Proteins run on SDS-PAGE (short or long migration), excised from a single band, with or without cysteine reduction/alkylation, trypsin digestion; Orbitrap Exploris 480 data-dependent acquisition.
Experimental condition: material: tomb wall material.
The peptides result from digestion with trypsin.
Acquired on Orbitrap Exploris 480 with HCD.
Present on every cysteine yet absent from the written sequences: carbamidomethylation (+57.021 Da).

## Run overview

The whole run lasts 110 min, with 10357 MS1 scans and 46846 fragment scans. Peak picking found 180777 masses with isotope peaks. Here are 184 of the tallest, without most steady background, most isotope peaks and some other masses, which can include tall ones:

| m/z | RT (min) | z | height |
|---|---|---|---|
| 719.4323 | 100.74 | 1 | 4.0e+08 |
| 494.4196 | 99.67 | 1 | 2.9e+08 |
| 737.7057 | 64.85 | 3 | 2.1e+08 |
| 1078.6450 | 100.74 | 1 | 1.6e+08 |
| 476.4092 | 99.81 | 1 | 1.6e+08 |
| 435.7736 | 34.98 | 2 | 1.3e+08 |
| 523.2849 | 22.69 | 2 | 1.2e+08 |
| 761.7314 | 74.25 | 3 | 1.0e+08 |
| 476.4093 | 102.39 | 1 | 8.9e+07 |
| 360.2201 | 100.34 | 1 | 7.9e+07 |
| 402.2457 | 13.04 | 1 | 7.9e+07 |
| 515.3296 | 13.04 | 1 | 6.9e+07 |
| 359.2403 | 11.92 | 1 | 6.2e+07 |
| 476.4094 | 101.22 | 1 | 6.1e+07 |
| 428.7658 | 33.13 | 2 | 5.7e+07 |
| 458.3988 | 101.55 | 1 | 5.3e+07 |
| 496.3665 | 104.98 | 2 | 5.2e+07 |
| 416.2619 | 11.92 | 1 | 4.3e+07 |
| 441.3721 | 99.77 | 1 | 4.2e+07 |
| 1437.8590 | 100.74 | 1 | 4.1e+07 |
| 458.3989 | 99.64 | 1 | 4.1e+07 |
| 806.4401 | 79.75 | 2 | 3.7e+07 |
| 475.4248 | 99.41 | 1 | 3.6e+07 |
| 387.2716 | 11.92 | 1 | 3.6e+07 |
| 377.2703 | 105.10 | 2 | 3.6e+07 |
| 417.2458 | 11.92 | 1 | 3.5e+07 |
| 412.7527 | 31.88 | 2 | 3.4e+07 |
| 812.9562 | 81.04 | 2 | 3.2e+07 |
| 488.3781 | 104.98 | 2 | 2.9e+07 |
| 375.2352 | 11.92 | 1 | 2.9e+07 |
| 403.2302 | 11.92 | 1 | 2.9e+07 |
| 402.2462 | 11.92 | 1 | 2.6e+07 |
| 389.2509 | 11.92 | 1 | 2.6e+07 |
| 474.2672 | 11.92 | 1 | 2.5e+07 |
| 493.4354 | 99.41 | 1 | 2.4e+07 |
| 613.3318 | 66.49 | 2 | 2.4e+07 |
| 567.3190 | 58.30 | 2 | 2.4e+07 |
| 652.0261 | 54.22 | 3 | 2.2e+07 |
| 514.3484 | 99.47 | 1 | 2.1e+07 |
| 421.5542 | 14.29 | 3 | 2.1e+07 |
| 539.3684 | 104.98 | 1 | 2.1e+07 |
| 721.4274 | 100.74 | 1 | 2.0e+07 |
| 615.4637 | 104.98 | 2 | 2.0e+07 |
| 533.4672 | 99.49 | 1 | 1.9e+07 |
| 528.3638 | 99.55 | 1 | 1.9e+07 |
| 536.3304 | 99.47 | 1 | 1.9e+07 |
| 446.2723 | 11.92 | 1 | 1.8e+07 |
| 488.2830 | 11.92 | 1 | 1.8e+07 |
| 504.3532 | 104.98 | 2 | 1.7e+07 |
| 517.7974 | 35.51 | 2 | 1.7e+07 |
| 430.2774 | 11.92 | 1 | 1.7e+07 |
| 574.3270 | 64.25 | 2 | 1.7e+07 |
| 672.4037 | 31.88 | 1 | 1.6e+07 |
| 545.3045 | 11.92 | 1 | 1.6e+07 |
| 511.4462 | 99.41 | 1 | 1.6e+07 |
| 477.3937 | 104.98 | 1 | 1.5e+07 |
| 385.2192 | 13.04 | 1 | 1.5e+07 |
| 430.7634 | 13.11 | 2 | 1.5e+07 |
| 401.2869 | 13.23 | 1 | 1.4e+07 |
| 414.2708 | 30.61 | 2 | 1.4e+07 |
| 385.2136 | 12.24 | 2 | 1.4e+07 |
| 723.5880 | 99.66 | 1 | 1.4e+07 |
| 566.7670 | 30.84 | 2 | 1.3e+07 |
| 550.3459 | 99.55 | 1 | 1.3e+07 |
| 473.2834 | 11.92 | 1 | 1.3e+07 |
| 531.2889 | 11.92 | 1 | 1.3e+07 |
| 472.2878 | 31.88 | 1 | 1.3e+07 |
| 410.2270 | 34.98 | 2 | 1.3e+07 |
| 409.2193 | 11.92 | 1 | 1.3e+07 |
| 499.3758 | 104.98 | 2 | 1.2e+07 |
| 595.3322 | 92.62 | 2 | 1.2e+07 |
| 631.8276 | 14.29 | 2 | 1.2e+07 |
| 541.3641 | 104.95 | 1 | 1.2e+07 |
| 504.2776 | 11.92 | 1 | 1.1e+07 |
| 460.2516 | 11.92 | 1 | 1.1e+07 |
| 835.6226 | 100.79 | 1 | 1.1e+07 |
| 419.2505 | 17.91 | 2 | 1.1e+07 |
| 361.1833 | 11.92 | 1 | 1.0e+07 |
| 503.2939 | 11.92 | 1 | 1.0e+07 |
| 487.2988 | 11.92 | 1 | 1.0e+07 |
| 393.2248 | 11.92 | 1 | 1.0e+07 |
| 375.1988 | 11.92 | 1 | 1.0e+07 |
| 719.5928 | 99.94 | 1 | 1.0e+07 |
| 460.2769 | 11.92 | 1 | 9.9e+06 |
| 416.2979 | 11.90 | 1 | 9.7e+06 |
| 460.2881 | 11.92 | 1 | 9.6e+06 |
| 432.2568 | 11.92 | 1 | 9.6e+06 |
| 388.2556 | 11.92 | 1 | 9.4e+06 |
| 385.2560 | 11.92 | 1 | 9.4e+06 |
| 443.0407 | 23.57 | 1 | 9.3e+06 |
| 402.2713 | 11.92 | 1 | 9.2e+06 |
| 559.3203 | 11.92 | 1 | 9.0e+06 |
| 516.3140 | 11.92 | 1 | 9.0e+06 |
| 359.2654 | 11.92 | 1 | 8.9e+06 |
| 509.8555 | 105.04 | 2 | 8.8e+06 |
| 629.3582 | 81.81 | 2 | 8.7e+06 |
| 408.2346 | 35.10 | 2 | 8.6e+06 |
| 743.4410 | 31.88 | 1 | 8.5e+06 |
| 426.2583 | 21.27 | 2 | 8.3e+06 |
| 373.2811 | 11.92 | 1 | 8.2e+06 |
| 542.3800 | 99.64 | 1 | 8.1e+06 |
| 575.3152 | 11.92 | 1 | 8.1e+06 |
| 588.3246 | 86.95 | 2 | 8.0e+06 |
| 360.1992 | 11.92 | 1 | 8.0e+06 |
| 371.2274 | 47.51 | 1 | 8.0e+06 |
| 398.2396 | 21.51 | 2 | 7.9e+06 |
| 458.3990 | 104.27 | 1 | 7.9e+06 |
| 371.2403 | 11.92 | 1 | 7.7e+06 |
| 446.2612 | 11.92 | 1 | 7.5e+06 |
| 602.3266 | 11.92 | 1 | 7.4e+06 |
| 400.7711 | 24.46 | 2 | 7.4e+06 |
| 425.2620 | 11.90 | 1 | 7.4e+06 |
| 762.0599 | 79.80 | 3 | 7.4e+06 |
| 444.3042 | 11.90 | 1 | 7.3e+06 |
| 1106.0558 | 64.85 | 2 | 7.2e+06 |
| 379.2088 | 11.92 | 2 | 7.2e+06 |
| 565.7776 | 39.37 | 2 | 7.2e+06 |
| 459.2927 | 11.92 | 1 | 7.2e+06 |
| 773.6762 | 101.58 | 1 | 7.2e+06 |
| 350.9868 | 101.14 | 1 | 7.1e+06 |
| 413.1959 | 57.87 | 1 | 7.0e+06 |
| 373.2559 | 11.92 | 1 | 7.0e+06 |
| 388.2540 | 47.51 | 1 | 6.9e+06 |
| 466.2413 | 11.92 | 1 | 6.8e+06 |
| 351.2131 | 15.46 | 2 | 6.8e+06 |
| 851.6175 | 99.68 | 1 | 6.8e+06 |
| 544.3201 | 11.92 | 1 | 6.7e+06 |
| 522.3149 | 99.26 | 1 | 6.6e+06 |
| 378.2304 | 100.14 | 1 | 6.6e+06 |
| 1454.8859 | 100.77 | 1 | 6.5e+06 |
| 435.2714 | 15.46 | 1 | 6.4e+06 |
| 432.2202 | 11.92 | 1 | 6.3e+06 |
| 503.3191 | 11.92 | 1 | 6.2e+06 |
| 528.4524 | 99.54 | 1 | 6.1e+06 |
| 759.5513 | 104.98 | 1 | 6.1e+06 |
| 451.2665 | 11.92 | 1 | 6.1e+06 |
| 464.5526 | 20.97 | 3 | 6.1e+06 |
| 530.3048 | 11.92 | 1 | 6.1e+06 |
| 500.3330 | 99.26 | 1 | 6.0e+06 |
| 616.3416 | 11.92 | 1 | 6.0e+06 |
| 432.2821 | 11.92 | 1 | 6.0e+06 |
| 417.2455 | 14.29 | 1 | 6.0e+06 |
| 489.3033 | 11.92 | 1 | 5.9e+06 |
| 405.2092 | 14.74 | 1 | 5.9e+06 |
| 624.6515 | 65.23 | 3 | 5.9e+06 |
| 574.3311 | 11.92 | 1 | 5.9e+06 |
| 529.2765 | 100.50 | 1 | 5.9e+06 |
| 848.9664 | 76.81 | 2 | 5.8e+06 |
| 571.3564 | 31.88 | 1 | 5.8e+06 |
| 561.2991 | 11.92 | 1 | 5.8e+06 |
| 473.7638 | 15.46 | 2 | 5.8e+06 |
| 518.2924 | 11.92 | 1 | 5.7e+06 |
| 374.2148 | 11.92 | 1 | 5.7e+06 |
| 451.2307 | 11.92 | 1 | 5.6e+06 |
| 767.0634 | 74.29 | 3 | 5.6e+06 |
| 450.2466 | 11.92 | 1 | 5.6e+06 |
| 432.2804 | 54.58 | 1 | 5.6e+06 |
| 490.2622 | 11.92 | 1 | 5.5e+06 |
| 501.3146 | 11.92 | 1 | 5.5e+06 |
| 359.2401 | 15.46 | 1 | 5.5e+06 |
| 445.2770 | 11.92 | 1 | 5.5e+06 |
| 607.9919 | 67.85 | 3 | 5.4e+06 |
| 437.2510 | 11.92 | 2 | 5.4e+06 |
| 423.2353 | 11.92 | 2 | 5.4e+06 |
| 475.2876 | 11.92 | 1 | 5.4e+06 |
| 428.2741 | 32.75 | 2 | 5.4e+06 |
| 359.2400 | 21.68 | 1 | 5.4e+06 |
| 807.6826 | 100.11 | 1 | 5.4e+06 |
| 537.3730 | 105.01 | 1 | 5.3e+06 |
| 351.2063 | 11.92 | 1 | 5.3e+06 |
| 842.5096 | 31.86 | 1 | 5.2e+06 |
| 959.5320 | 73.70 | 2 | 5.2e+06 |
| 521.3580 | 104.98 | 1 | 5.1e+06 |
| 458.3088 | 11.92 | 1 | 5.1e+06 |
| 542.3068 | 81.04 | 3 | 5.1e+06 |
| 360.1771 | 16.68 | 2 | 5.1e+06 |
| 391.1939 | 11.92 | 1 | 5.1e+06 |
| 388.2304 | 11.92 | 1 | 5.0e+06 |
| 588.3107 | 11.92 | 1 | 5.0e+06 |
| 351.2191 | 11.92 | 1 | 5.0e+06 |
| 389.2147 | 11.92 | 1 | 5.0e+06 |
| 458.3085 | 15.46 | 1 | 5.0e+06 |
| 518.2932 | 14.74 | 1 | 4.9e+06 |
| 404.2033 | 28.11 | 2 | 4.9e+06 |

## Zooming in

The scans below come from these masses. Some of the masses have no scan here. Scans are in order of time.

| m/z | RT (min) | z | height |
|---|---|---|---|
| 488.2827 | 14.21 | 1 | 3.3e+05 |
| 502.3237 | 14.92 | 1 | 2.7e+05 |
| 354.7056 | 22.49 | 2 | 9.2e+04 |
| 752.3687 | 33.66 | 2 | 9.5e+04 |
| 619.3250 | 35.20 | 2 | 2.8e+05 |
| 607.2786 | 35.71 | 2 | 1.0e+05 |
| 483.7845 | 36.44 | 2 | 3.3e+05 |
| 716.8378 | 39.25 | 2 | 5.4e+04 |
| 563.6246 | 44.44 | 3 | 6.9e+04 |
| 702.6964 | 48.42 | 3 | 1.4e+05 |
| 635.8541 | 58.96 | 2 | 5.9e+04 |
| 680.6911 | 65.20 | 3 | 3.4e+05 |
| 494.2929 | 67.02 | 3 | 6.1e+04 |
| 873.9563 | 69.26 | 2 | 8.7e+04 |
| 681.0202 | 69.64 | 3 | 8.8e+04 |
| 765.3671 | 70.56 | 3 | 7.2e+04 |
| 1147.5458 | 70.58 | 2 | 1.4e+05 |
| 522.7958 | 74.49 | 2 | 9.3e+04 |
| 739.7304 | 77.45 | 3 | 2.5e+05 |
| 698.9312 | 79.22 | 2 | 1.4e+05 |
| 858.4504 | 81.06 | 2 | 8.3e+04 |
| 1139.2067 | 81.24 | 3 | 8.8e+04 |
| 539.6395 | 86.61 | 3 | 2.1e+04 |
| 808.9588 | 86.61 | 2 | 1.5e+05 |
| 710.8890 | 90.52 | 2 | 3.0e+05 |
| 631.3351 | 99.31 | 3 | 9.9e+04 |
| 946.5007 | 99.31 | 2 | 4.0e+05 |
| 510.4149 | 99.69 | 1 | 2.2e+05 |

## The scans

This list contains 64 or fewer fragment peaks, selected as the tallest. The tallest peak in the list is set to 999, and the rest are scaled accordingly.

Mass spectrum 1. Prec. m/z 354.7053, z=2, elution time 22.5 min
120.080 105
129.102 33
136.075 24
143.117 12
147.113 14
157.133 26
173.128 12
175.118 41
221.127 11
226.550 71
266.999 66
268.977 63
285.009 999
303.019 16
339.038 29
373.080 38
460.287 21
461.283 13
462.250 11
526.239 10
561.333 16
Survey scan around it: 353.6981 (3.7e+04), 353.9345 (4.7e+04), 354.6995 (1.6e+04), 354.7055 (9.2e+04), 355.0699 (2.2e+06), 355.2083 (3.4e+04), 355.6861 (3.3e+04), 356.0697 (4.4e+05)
Candidate peptides:
#1 FTAKGGK [favoured]
Marked peaks:
120.080	F immonium
129.102	y1-H2O+
147.113	y1+
221.127	a2+
460.287	y5+
561.333	y6+

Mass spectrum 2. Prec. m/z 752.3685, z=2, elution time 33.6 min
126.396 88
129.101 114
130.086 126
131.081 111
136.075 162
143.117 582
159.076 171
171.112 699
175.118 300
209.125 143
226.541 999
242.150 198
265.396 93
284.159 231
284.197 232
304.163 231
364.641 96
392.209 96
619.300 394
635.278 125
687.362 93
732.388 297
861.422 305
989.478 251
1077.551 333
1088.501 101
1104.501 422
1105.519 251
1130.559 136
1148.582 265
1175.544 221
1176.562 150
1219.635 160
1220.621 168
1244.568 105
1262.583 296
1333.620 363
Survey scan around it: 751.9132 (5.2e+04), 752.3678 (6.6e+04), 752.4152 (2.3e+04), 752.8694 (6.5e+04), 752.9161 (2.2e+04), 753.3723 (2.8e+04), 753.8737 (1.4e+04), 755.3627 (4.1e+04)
Candidate peptides:
#1 AVASADQELSVEER [secure]
Marked peaks:
131.081	int. AS-CO
143.117	a2+
159.076	int. AS
171.112	b2+
175.118	y1+
242.150	b3+
304.163	y2+
619.300	y5+
732.388	y6+
861.422	y7+
989.478	y8+
1104.501	y9+
1175.544	y10+
1244.568	y11-H2O+
1262.583	y11+
1333.620	y12+

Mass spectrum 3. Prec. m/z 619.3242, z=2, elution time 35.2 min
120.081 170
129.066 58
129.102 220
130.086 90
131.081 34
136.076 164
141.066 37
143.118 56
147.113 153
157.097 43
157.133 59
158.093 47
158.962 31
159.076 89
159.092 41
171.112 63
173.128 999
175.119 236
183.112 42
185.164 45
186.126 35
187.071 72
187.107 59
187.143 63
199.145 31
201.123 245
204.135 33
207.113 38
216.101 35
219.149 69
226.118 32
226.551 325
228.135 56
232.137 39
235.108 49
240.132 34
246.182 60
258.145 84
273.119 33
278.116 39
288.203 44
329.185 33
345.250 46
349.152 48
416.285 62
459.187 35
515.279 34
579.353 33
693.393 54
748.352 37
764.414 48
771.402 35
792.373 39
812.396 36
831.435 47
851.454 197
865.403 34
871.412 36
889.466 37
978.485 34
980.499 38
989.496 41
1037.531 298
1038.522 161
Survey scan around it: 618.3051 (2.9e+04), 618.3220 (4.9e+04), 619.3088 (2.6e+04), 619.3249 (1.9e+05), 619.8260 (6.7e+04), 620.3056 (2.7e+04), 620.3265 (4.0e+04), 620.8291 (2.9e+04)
Candidate peptides:
#1 SLGESANYAVVK [secure]
Marked peaks:
129.102	y1-H2O+
130.086	y1-NH3+
131.081	int. SA-CO
136.076	Y immonium
141.066	int. SA-H2O
143.118	int. LG-CO
147.113	y1+
159.076	int. SA
171.112	int. LG
173.128	a2+
183.112	b2-H2O+
187.071	int. GE
199.145	int. VV
201.123	b2+
207.113	int. YA-CO
235.108	int. YA
240.132	b3-H2O+
246.182	y2+
258.145	b3+
273.119	int. SAN
278.116	int. NY
345.250	y3+
349.152	int. ANY
416.285	y4+
579.353	y5+
693.393	y6+
851.454	y8+
980.499	y9+
1037.531	y10+

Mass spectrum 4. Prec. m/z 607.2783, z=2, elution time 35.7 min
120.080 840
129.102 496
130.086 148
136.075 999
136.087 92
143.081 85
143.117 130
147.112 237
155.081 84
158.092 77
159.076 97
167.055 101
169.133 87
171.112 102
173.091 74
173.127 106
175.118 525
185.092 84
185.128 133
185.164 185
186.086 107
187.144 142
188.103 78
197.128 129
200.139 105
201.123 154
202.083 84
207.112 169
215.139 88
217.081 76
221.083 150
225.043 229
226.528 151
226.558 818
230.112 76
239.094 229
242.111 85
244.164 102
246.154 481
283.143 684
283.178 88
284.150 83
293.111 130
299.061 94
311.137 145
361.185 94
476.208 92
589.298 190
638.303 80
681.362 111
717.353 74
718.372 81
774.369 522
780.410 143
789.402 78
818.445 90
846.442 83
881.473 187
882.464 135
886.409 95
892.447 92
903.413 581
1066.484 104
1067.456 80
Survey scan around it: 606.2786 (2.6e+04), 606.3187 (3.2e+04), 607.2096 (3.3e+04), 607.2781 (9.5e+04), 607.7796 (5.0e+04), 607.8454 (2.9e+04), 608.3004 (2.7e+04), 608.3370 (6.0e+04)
Candidate peptides:
#1 FYEGQLDDAR [secure]
Marked peaks:
120.080	F immonium
136.075	Y immonium
158.092	y1-NH3+
175.118	y1+
186.086	int. GQ
246.154	y2+
283.143	a2+
293.111	int. YE
311.137	b2+
361.185	y3+
476.208	y4+
589.298	y5+
717.353	y6+
774.369	y7+
903.413	y8+
1066.484	y9+

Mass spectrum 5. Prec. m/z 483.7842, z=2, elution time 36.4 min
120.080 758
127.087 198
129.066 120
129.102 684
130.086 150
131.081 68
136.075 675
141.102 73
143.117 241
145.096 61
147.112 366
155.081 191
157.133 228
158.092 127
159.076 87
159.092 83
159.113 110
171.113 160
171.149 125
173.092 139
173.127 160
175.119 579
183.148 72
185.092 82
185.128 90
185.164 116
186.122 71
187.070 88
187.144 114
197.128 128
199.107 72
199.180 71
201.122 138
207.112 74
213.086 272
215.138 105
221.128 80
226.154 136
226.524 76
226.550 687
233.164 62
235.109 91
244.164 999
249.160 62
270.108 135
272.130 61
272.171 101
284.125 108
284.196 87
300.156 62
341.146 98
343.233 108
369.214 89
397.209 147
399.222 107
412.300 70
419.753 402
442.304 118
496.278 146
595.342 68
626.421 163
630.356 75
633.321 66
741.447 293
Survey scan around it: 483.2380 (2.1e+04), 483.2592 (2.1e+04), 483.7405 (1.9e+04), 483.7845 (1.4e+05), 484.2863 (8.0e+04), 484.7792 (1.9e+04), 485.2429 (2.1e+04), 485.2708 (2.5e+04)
Candidate peptides:
#1 AGPDAIVVPK [secure]
Marked peaks:
129.066	b2+
129.102	y1-H2O+
130.086	y1-NH3+
147.112	y1+
226.154	y2-H2O+
244.164	y2+
270.108	int. GPD
284.125	int. PDA
284.196	int. AIV
300.156	int. DAI
341.146	b4+
343.233	y3+
397.209	int. PDAI
399.222	int. DAIV
419.753	y8++
442.304	y4+
496.278	int. PDAIV
595.342	int. PDAIVV
626.421	y6+
741.447	y7+

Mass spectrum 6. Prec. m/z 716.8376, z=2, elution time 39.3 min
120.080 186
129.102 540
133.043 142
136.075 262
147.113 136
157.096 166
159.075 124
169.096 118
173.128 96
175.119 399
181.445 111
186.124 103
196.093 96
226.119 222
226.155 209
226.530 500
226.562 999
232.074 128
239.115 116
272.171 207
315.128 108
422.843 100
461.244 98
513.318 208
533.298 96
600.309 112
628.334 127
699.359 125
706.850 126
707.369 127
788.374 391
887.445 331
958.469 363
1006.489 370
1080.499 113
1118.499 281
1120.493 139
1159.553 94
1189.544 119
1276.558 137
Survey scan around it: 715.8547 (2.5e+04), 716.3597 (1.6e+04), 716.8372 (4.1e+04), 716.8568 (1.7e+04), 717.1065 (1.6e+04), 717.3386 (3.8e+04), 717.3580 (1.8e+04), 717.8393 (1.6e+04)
Candidate peptides:
#1 GVSACAVCDGALPR [secure]
Marked peaks:
129.102	a2+
133.043	C(cam) immonium
157.096	b2+
159.075	int. SA
175.119	y1+
226.119	b3-H2O+
232.074	int. AC
272.171	y2+
513.318	y5+
628.334	y6+
788.374	y7+
887.445	y8+
958.469	y9+
1118.499	y10+
1189.544	y11+
1276.558	y12+

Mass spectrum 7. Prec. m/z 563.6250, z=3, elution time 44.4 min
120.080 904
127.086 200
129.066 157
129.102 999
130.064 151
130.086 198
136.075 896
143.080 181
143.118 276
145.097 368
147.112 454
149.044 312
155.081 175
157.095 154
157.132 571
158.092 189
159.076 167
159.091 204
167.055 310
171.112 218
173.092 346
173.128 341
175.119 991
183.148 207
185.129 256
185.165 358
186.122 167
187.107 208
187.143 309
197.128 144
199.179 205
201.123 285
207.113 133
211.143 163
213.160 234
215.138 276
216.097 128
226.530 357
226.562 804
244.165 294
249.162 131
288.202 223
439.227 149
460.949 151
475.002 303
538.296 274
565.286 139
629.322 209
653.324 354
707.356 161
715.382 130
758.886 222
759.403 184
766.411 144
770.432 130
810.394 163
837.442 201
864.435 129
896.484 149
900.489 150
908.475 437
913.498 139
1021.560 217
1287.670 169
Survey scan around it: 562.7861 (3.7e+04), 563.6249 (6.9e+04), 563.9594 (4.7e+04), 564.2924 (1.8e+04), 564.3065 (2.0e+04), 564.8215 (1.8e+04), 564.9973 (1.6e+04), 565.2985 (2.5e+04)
Candidate peptides:
#1 ATTQEHLAALDVTYR [secure]
Marked peaks:
136.075	Y immonium
145.097	a2+
155.081	b2-H2O+
158.092	y1-NH3+
173.092	b2+
175.119	y1+
439.227	y3+
538.296	y4+
653.324	y5+
758.886	y13++
766.411	y6+
837.442	y7+
908.475	y8+
1021.560	y9+
1287.670	y11+

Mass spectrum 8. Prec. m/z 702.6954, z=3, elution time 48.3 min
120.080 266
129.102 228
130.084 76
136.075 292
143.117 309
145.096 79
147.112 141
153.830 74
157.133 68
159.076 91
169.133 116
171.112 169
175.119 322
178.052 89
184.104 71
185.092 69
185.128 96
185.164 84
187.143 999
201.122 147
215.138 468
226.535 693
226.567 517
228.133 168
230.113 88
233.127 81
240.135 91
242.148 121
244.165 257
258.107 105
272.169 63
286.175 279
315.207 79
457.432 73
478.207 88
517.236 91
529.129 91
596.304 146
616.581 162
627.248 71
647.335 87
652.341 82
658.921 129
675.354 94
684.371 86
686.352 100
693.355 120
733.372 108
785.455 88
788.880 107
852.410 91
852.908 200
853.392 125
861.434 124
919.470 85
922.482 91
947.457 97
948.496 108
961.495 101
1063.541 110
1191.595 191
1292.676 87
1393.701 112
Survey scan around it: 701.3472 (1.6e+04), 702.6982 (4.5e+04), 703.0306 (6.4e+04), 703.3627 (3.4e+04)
Candidate peptides:
#1 TIAVQEATTGADYVKENAPK [secure]
Marked peaks:
129.102	y1-H2O+
130.084	y1-NH3+
136.075	Y immonium
147.112	y1+
187.143	a2+
215.138	b2+
230.113	int. TGA
244.165	y2+
286.175	b3+
315.207	y3+
596.304	y11++
785.455	y7+
788.880	y15-NH3++
852.410	y16-H2O++
852.908	y16-NH3++
861.434	y16++
948.496	y8+
1063.541	y9+
1191.595	y11+
1393.701	y13+

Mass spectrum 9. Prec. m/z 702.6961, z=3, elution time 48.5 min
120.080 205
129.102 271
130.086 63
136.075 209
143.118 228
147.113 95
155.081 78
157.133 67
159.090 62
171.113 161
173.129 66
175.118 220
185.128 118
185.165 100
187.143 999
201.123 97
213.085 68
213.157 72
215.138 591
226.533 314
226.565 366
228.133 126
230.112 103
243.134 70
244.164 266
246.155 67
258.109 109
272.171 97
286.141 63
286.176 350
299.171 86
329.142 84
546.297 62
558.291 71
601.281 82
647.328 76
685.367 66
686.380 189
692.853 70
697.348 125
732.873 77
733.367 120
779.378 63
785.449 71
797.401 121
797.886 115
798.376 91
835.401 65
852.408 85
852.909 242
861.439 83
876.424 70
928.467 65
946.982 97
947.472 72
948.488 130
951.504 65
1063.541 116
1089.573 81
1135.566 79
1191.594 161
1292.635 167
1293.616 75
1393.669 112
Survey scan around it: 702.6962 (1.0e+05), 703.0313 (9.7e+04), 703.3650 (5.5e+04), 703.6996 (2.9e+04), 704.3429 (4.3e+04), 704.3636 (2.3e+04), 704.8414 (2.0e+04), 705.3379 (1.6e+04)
The same precursor as scan 8 and at about the same time. Shared peaks include scan 8's b2+, b3+, y1+, y2+, y7+, y9+ and y11+.
Candidate peptides:
#1 TIAVQEATTGADYVKENAPK [secure]
Marked peaks:
129.102	y1-H2O+
130.086	y1-NH3+
136.075	Y immonium
143.118	int. AV-CO
147.113	y1+
157.133	int. IA-CO
171.113	int. AV
185.128	int. IA
187.143	a2+
215.138	b2+
228.133	int. VQ
230.112	int. TGA
244.164	y2+
258.109	int. QE
286.176	b3+
299.171	int. AVQ
329.142	int. QEA
558.291	y5+
686.380	y6+
697.348	y13++
732.873	y14++
785.449	y7+
797.401	y15++
852.408	y16-H2O++
852.909	y16-NH3++
1063.541	y9+
1191.594	y11+
1292.635	y12+
1393.669	y13+

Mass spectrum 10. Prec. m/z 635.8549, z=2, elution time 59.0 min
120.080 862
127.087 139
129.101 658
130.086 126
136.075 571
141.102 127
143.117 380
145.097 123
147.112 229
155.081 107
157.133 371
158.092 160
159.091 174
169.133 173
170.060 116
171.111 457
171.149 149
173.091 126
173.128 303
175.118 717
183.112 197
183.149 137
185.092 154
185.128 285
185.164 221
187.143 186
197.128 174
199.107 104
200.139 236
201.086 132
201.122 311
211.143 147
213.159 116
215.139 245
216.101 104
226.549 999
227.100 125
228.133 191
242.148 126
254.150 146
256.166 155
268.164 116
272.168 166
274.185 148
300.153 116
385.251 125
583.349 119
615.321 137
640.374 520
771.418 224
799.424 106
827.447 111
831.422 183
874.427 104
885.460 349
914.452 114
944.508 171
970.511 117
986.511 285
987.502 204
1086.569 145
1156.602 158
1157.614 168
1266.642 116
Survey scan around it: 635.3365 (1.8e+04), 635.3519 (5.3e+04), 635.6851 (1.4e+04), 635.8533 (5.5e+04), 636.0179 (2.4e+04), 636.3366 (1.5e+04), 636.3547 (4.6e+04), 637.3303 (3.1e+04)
Candidate peptides:
#1 IGLTNMGPTPLR selected as M+1 [secure]
Marked peaks:
143.117	a2+
158.092	y1-NH3+
171.111	b2+
175.118	y1+
385.251	b4+
583.349	y5+
640.374	y6+
771.418	y7+
885.460	b9+
986.511	y9+
1156.602	y11+
1157.614	y11+ isotope

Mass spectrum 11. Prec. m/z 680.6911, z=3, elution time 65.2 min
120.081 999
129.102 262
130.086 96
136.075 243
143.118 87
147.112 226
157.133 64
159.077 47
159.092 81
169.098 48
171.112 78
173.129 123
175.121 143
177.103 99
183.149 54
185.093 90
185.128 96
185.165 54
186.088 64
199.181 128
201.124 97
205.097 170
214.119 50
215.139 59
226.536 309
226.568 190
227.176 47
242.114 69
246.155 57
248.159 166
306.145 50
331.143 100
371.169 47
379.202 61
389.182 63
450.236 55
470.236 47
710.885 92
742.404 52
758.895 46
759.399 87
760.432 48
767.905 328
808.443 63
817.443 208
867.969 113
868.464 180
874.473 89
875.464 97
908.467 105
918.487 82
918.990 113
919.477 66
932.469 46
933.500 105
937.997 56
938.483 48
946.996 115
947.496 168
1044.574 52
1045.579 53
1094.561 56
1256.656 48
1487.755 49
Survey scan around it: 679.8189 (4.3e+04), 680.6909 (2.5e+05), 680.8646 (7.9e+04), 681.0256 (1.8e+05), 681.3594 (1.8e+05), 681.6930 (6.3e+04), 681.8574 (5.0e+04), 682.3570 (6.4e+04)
Candidate peptides:
#1 FGTTVNGIRPGFIETAMTK [secure]
Marked peaks:
120.081	F immonium
129.102	y1-H2O+
130.086	y1-NH3+
143.118	int. GI-CO
147.112	y1+
159.077	int. GT
171.112	int. GI
173.129	int. TV-CO
177.103	a2+
201.124	int. TV
205.097	b2+
214.119	int. VN
248.159	y2+
306.145	b3+
379.202	y3+
389.182	b4-H2O+
450.236	y4+
710.885	y13++
758.895	y14-H2O++
759.399	y14-NH3++
767.905	y14++
808.443	y15-H2O++
817.443	y15++
867.969	y16++
868.464	y16++ isotope
918.487	y17++
918.990	y17++ isotope
937.997	y18-H2O++
938.483	b18-H2O++
946.996	y18++
947.496	b18++
1094.561	y10+

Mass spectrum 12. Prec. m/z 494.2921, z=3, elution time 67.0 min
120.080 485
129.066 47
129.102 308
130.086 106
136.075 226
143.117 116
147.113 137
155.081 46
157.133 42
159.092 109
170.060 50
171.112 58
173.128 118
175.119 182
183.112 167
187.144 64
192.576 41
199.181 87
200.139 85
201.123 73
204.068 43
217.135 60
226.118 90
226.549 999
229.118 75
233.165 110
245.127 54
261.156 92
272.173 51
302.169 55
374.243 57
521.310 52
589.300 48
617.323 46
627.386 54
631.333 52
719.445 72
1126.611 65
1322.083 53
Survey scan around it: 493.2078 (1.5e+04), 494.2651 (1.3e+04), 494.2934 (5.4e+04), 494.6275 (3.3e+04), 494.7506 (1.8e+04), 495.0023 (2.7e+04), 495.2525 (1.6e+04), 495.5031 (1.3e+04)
Candidate peptides:
#1 QVGLNHIVVFLNK [probable]
Marked peaks:
120.080	F immonium
129.102	y1-H2O+
130.086	y1-NH3+
147.113	y1+
200.139	a2+
261.156	y2+
374.243	y3+
521.310	y4+
631.333	b6-H2O+
719.445	y6+

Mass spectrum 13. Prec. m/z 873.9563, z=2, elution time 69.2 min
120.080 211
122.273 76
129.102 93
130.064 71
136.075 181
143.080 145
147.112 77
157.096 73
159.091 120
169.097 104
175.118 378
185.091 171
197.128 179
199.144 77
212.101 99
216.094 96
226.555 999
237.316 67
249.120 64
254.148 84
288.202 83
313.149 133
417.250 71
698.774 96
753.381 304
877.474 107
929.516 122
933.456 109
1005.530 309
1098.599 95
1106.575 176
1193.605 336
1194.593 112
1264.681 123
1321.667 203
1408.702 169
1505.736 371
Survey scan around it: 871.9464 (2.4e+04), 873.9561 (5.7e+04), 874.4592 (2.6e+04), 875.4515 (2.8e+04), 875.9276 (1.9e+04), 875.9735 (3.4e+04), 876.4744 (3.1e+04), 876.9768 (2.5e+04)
Candidate peptides:
#1 AAVPSGASTGAFEAIELR [secure]
Marked peaks:
120.080	F immonium
143.080	b2+
157.096	int. PS-CO
175.118	y1+
185.091	int. PS
197.128	int. VP
216.094	int. SGA
288.202	y2+
313.149	int. PSGA
417.250	y3+
753.381	y15++
877.474	y7+
1005.530	y9+
1106.575	y10+
1193.605	y11+
1321.667	y13+
1408.702	y14+
1505.736	y15+

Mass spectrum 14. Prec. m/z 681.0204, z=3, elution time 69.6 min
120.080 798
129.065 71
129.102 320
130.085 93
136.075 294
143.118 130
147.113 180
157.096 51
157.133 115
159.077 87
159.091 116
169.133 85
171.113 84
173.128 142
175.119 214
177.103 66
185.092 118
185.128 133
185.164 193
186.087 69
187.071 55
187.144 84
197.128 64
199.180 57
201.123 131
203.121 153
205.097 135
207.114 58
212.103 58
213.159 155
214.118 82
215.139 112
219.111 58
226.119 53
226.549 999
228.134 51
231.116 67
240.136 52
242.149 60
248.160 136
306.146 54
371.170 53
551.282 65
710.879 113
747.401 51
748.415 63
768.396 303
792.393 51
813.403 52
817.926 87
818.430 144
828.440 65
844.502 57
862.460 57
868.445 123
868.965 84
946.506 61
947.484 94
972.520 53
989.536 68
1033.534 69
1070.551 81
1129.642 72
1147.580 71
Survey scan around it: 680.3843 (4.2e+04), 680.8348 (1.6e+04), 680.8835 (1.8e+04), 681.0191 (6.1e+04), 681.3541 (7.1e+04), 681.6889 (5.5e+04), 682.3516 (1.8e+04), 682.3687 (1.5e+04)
Relative to scan 11, this peptide measures about 0.99 Da heavier. Recurring here: that scan's b2+, b3+, y1+, y2+ and y13++. Shifted by that mass, divided by the ion's charge: that scan's y14++ to 768.396, y15++ to 817.926, y16++ to 868.445.
Candidate peptides:
#1 FGTTVN[+0.9840]GIRPGFIETAMTK [probable]
Marked peaks:
120.080	F immonium
129.102	y1-H2O+
130.085	y1-NH3+
147.113	y1+
177.103	a2+
205.097	b2+
248.160	y2+
306.146	b3+
551.282	y5+
710.879	y13++
768.396	y14++
817.926	y15++
818.430	y15++ isotope
868.445	y16++
947.484	b9+

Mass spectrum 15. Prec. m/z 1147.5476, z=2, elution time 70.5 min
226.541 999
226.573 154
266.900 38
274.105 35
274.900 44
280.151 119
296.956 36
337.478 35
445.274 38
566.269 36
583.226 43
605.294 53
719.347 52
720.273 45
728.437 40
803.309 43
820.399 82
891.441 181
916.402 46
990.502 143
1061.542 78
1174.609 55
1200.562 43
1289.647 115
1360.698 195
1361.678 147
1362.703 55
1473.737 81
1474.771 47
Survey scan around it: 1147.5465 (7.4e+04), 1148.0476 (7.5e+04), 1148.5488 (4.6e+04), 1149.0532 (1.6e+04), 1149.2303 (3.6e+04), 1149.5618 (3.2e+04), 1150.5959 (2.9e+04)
Candidate peptides:
#1 SGETEDTTIADLAVATNCGQIK [secure]
Marked peaks:
274.105	b3+
445.274	y4+
719.347	y6+
720.273	b7+
803.309	b8-H2O+
820.399	y7+
891.441	y8+
916.402	b9-H2O+
990.502	y9+
1061.542	y10+
1174.609	y11+
1289.647	y12+
1360.698	y13+

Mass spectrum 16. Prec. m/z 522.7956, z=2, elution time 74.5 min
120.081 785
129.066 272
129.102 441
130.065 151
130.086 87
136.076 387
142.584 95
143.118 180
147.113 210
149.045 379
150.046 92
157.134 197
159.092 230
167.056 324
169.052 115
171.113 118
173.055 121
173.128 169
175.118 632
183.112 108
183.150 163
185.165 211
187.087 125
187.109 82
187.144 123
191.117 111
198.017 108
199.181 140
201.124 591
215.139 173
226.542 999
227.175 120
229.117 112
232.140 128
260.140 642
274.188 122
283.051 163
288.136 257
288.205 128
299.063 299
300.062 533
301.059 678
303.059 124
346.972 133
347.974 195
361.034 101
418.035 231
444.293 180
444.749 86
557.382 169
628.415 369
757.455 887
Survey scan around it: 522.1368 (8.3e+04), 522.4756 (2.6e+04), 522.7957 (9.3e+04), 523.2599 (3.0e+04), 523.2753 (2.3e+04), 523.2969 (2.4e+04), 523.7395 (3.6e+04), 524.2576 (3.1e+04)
Candidate peptides:
#1 TWEALVGLR [secure]
Marked peaks:
159.092	W immonium
175.118	y1+
260.140	a2+
288.136	b2+
288.205	y2+
444.293	y4+
557.382	y5+
628.415	y6+
757.455	y7+

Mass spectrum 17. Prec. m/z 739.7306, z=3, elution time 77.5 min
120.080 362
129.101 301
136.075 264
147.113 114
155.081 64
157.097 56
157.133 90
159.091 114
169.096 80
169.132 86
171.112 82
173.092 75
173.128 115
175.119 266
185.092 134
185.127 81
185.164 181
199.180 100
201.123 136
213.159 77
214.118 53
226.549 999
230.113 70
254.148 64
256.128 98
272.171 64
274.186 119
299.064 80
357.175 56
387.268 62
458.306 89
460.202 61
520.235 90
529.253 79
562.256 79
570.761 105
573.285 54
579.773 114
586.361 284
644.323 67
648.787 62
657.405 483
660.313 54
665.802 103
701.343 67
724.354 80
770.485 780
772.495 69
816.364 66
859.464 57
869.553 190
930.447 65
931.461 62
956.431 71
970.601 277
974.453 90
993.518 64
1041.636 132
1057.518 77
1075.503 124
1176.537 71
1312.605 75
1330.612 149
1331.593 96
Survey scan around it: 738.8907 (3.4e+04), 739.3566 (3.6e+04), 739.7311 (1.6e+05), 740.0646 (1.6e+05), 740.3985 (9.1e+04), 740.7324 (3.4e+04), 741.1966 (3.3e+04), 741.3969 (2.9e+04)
Candidate peptides:
#1 KTDDVAGDGTTTSVVLAQALVR [probable]
Marked peaks:
173.092	b3++
175.119	y1+
274.186	y2+
387.268	y3+
458.306	y4+
460.202	b4+
586.361	y5+
657.405	y6+
665.802	b14-H2O++
724.354	b15++
770.485	y7+
869.553	y8+
1330.612	b14-H2O+
1331.593	b14-NH3+

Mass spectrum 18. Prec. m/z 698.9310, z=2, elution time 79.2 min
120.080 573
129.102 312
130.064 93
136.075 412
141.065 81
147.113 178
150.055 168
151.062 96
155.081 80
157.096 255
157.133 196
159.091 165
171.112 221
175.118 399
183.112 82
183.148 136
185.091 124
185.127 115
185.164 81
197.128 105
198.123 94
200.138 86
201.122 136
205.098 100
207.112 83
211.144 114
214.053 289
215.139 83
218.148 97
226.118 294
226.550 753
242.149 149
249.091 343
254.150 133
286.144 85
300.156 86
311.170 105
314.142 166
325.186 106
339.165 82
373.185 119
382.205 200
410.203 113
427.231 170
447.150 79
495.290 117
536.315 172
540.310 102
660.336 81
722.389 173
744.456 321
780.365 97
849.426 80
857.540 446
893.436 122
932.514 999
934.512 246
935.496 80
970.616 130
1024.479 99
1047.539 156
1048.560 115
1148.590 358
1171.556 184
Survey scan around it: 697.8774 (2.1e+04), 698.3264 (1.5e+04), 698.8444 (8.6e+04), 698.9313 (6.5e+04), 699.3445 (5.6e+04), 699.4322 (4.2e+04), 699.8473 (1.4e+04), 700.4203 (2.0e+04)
Candidate peptides:
#1 IGANAILGVSLAVAK [probable]
#2 LGANAILGVSLAVAK [outside chance]
These differ only by I and L, which have the same mass.
Marked peaks (first sequence):
129.102	y1-H2O+
147.113	y1+
171.112	b2+
200.138	y2-H2O+
201.122	y2-NH3+
218.148	y2+
242.149	b3+
339.165	b4-NH3+
410.203	b5-NH3+
427.231	b5+
540.310	b6+
744.456	y8+
857.540	y9+
970.616	y10+

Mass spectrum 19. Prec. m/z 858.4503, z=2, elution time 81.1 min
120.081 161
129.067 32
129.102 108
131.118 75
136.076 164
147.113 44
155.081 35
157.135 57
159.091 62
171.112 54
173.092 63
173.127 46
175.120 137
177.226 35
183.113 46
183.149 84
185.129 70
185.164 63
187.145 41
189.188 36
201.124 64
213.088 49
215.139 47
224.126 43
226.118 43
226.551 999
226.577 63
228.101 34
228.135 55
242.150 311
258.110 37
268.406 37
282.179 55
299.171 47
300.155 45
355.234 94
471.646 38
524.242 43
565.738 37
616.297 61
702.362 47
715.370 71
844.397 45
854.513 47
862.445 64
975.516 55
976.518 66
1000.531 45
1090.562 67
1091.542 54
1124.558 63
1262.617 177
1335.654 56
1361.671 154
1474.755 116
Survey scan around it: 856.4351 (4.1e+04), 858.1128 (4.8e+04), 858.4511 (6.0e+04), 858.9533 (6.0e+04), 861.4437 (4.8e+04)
Candidate peptides:
#1 IQLVGDDLFVTNPER [uncertain]
#2 LQIVGDDLFVTNPER [uncertain]
#3 IQIVGDDLFVTNPER [outside chance]
These differ only by I and L, which have the same mass.
Marked peaks (first sequence):
120.081	F immonium
175.120	y1+
242.150	b2+
355.234	b3+
616.297	y5+
715.370	y6+
862.445	y7+
975.516	y8+
976.518	y8+ isotope
1090.562	y9+
1262.617	y11+
1361.671	y12+
1474.755	y13+

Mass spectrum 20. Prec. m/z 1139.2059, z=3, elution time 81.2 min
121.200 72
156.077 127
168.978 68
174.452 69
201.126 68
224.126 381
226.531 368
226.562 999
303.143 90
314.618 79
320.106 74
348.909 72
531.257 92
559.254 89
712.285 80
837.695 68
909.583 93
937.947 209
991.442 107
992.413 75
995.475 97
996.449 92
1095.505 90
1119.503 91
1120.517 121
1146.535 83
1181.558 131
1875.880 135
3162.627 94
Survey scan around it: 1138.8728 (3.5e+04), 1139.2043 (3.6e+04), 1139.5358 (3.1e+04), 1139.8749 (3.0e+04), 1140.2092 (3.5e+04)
Candidate peptides:
#1 EVGAGYFDTIATTVDPNTSTAALKGSTEEGQFH selected as M+1 [uncertain]
Marked peaks:
156.077	y1+
201.126	a2+
303.143	y2+
559.254	b6-H2O+
937.947	y18++
995.475	y19++
1095.505	y21++
1119.503	y10+
1181.558	y23++

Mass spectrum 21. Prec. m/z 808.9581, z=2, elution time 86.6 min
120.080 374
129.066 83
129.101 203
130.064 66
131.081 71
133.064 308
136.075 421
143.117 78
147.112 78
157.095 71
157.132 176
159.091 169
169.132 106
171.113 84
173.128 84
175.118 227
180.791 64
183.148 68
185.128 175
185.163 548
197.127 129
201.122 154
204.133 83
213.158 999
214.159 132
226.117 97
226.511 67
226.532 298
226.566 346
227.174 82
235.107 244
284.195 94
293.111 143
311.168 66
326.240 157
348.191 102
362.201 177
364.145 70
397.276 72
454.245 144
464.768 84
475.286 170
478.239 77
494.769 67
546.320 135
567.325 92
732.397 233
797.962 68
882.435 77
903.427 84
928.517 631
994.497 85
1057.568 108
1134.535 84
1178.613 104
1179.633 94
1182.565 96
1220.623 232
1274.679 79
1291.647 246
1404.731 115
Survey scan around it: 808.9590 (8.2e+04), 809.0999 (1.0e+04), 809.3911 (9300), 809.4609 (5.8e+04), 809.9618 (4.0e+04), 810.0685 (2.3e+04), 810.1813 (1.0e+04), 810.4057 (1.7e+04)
Candidate peptides:
#1 IVVAYEPIWAIGTGK [secure]
Marked peaks:
129.101	y1-H2O+
136.075	Y immonium
147.112	y1+
159.091	W immonium
185.163	a2+
204.133	y2+
213.158	b2+
214.159	b2+ isotope
362.201	y4+
364.145	int. AYE
475.286	y5+
546.320	b5+
732.397	y7+
1404.731	y13+

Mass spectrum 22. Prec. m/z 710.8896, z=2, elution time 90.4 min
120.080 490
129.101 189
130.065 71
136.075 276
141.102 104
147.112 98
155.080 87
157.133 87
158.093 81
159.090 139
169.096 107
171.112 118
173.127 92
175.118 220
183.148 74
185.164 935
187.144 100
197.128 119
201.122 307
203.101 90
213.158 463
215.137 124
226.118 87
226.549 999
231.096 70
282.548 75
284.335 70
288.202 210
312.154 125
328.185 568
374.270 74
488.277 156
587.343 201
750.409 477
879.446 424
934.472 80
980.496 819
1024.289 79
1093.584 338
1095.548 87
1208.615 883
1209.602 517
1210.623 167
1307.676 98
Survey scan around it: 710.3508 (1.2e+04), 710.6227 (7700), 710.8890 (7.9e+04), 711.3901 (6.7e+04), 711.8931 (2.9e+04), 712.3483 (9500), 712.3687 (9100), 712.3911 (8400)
Candidate peptides: unknown

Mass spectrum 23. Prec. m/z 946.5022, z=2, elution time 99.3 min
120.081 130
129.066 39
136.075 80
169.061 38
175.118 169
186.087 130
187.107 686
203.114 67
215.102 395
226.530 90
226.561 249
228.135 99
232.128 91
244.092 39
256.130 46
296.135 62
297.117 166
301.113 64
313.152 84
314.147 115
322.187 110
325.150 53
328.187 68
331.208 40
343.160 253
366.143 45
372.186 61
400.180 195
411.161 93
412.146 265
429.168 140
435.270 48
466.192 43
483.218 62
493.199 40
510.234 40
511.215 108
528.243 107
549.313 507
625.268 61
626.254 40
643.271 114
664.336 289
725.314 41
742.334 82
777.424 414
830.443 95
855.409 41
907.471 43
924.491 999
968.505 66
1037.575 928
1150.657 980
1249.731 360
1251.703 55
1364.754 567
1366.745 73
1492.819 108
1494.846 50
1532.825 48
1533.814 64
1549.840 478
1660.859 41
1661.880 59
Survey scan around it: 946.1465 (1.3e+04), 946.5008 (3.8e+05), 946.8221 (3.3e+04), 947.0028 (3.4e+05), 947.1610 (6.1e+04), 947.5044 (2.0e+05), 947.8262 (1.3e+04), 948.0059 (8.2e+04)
Candidate peptides:
#1 DVQGQDVLLFIDNIFR [secure]
Marked peaks:
120.081	F immonium
175.118	y1+
186.087	int. QG
187.107	a2+
215.102	b2+
228.135	int. VQ
244.092	int. QD
301.113	int. GQD
314.147	int. QGQ
322.187	y2+
325.150	b3-H2O+
328.187	int. DVL
343.160	b3+
372.186	a4+
400.180	b4+
429.168	int. QGQD
435.270	y3+
510.234	b5-H2O+
511.215	b5-NH3+
528.243	b5+
549.313	y4+
643.271	b6+
664.336	y5+
725.314	b7-NH3+
742.334	b7+
777.424	y6+
830.443	y14-H2O++
855.409	b8+
907.471	y7-NH3+
924.491	y7+
968.505	b9+
1037.575	y8+
1150.657	y9+
1249.731	y10+
1364.754	y11+
1492.819	y12+
1532.825	y13-NH3+
1549.840	y13+
1660.859	y14-NH3+

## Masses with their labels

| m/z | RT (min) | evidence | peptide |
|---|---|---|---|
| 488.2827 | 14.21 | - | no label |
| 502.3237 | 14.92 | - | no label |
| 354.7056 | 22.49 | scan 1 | FTAKGGK (uncertain) |
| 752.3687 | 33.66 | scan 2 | AVASADQELSVEER |
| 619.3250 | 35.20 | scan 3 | SLGESANYAVVK |
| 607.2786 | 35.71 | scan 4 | FYEGQLDDAR |
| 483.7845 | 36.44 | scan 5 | AGPDAIVVPK |
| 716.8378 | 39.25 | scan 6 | GVSACAVCDGALPR |
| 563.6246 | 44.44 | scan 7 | ATTQEHLAALDVTYR |
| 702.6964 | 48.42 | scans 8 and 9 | TIAVQEATTGADYVKENAPK |
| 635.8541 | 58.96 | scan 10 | IGLTNMGPTPLR selected as M+1 |
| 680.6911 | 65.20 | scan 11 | FGTTVNGIRPGFIETAMTK |
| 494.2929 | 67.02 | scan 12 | QVGLNHIVVFLNK |
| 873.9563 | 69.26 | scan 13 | AAVPSGASTGAFEAIELR |
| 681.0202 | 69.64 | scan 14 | FGTTVN[+0.9840]GIRPGFIETAMTK |
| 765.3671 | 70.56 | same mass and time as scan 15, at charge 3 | SGETEDTTIADLAVATNCGQIK |
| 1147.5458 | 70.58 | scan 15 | SGETEDTTIADLAVATNCGQIK |
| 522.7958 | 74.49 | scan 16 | TWEALVGLR |
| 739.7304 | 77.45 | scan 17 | KTDDVAGDGTTTSVVLAQALVR |
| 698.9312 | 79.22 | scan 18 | IGANAILGVSLAVAK |
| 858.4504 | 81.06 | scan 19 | IQLVGDDLFVTNPER (I or L uncertain) |
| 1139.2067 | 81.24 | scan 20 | EVGAGYFDTIATTVDPNTSTAALKGSTEEGQFH selected as M+1 (uncertain) |
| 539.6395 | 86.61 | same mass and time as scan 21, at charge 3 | IVVAYEPIWAIGTGK |
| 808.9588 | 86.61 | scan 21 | IVVAYEPIWAIGTGK |
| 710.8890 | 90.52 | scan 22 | no label |
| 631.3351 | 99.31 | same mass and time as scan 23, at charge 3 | DVQGQDVLLFIDNIFR |
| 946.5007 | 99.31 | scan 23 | DVQGQDVLLFIDNIFR |
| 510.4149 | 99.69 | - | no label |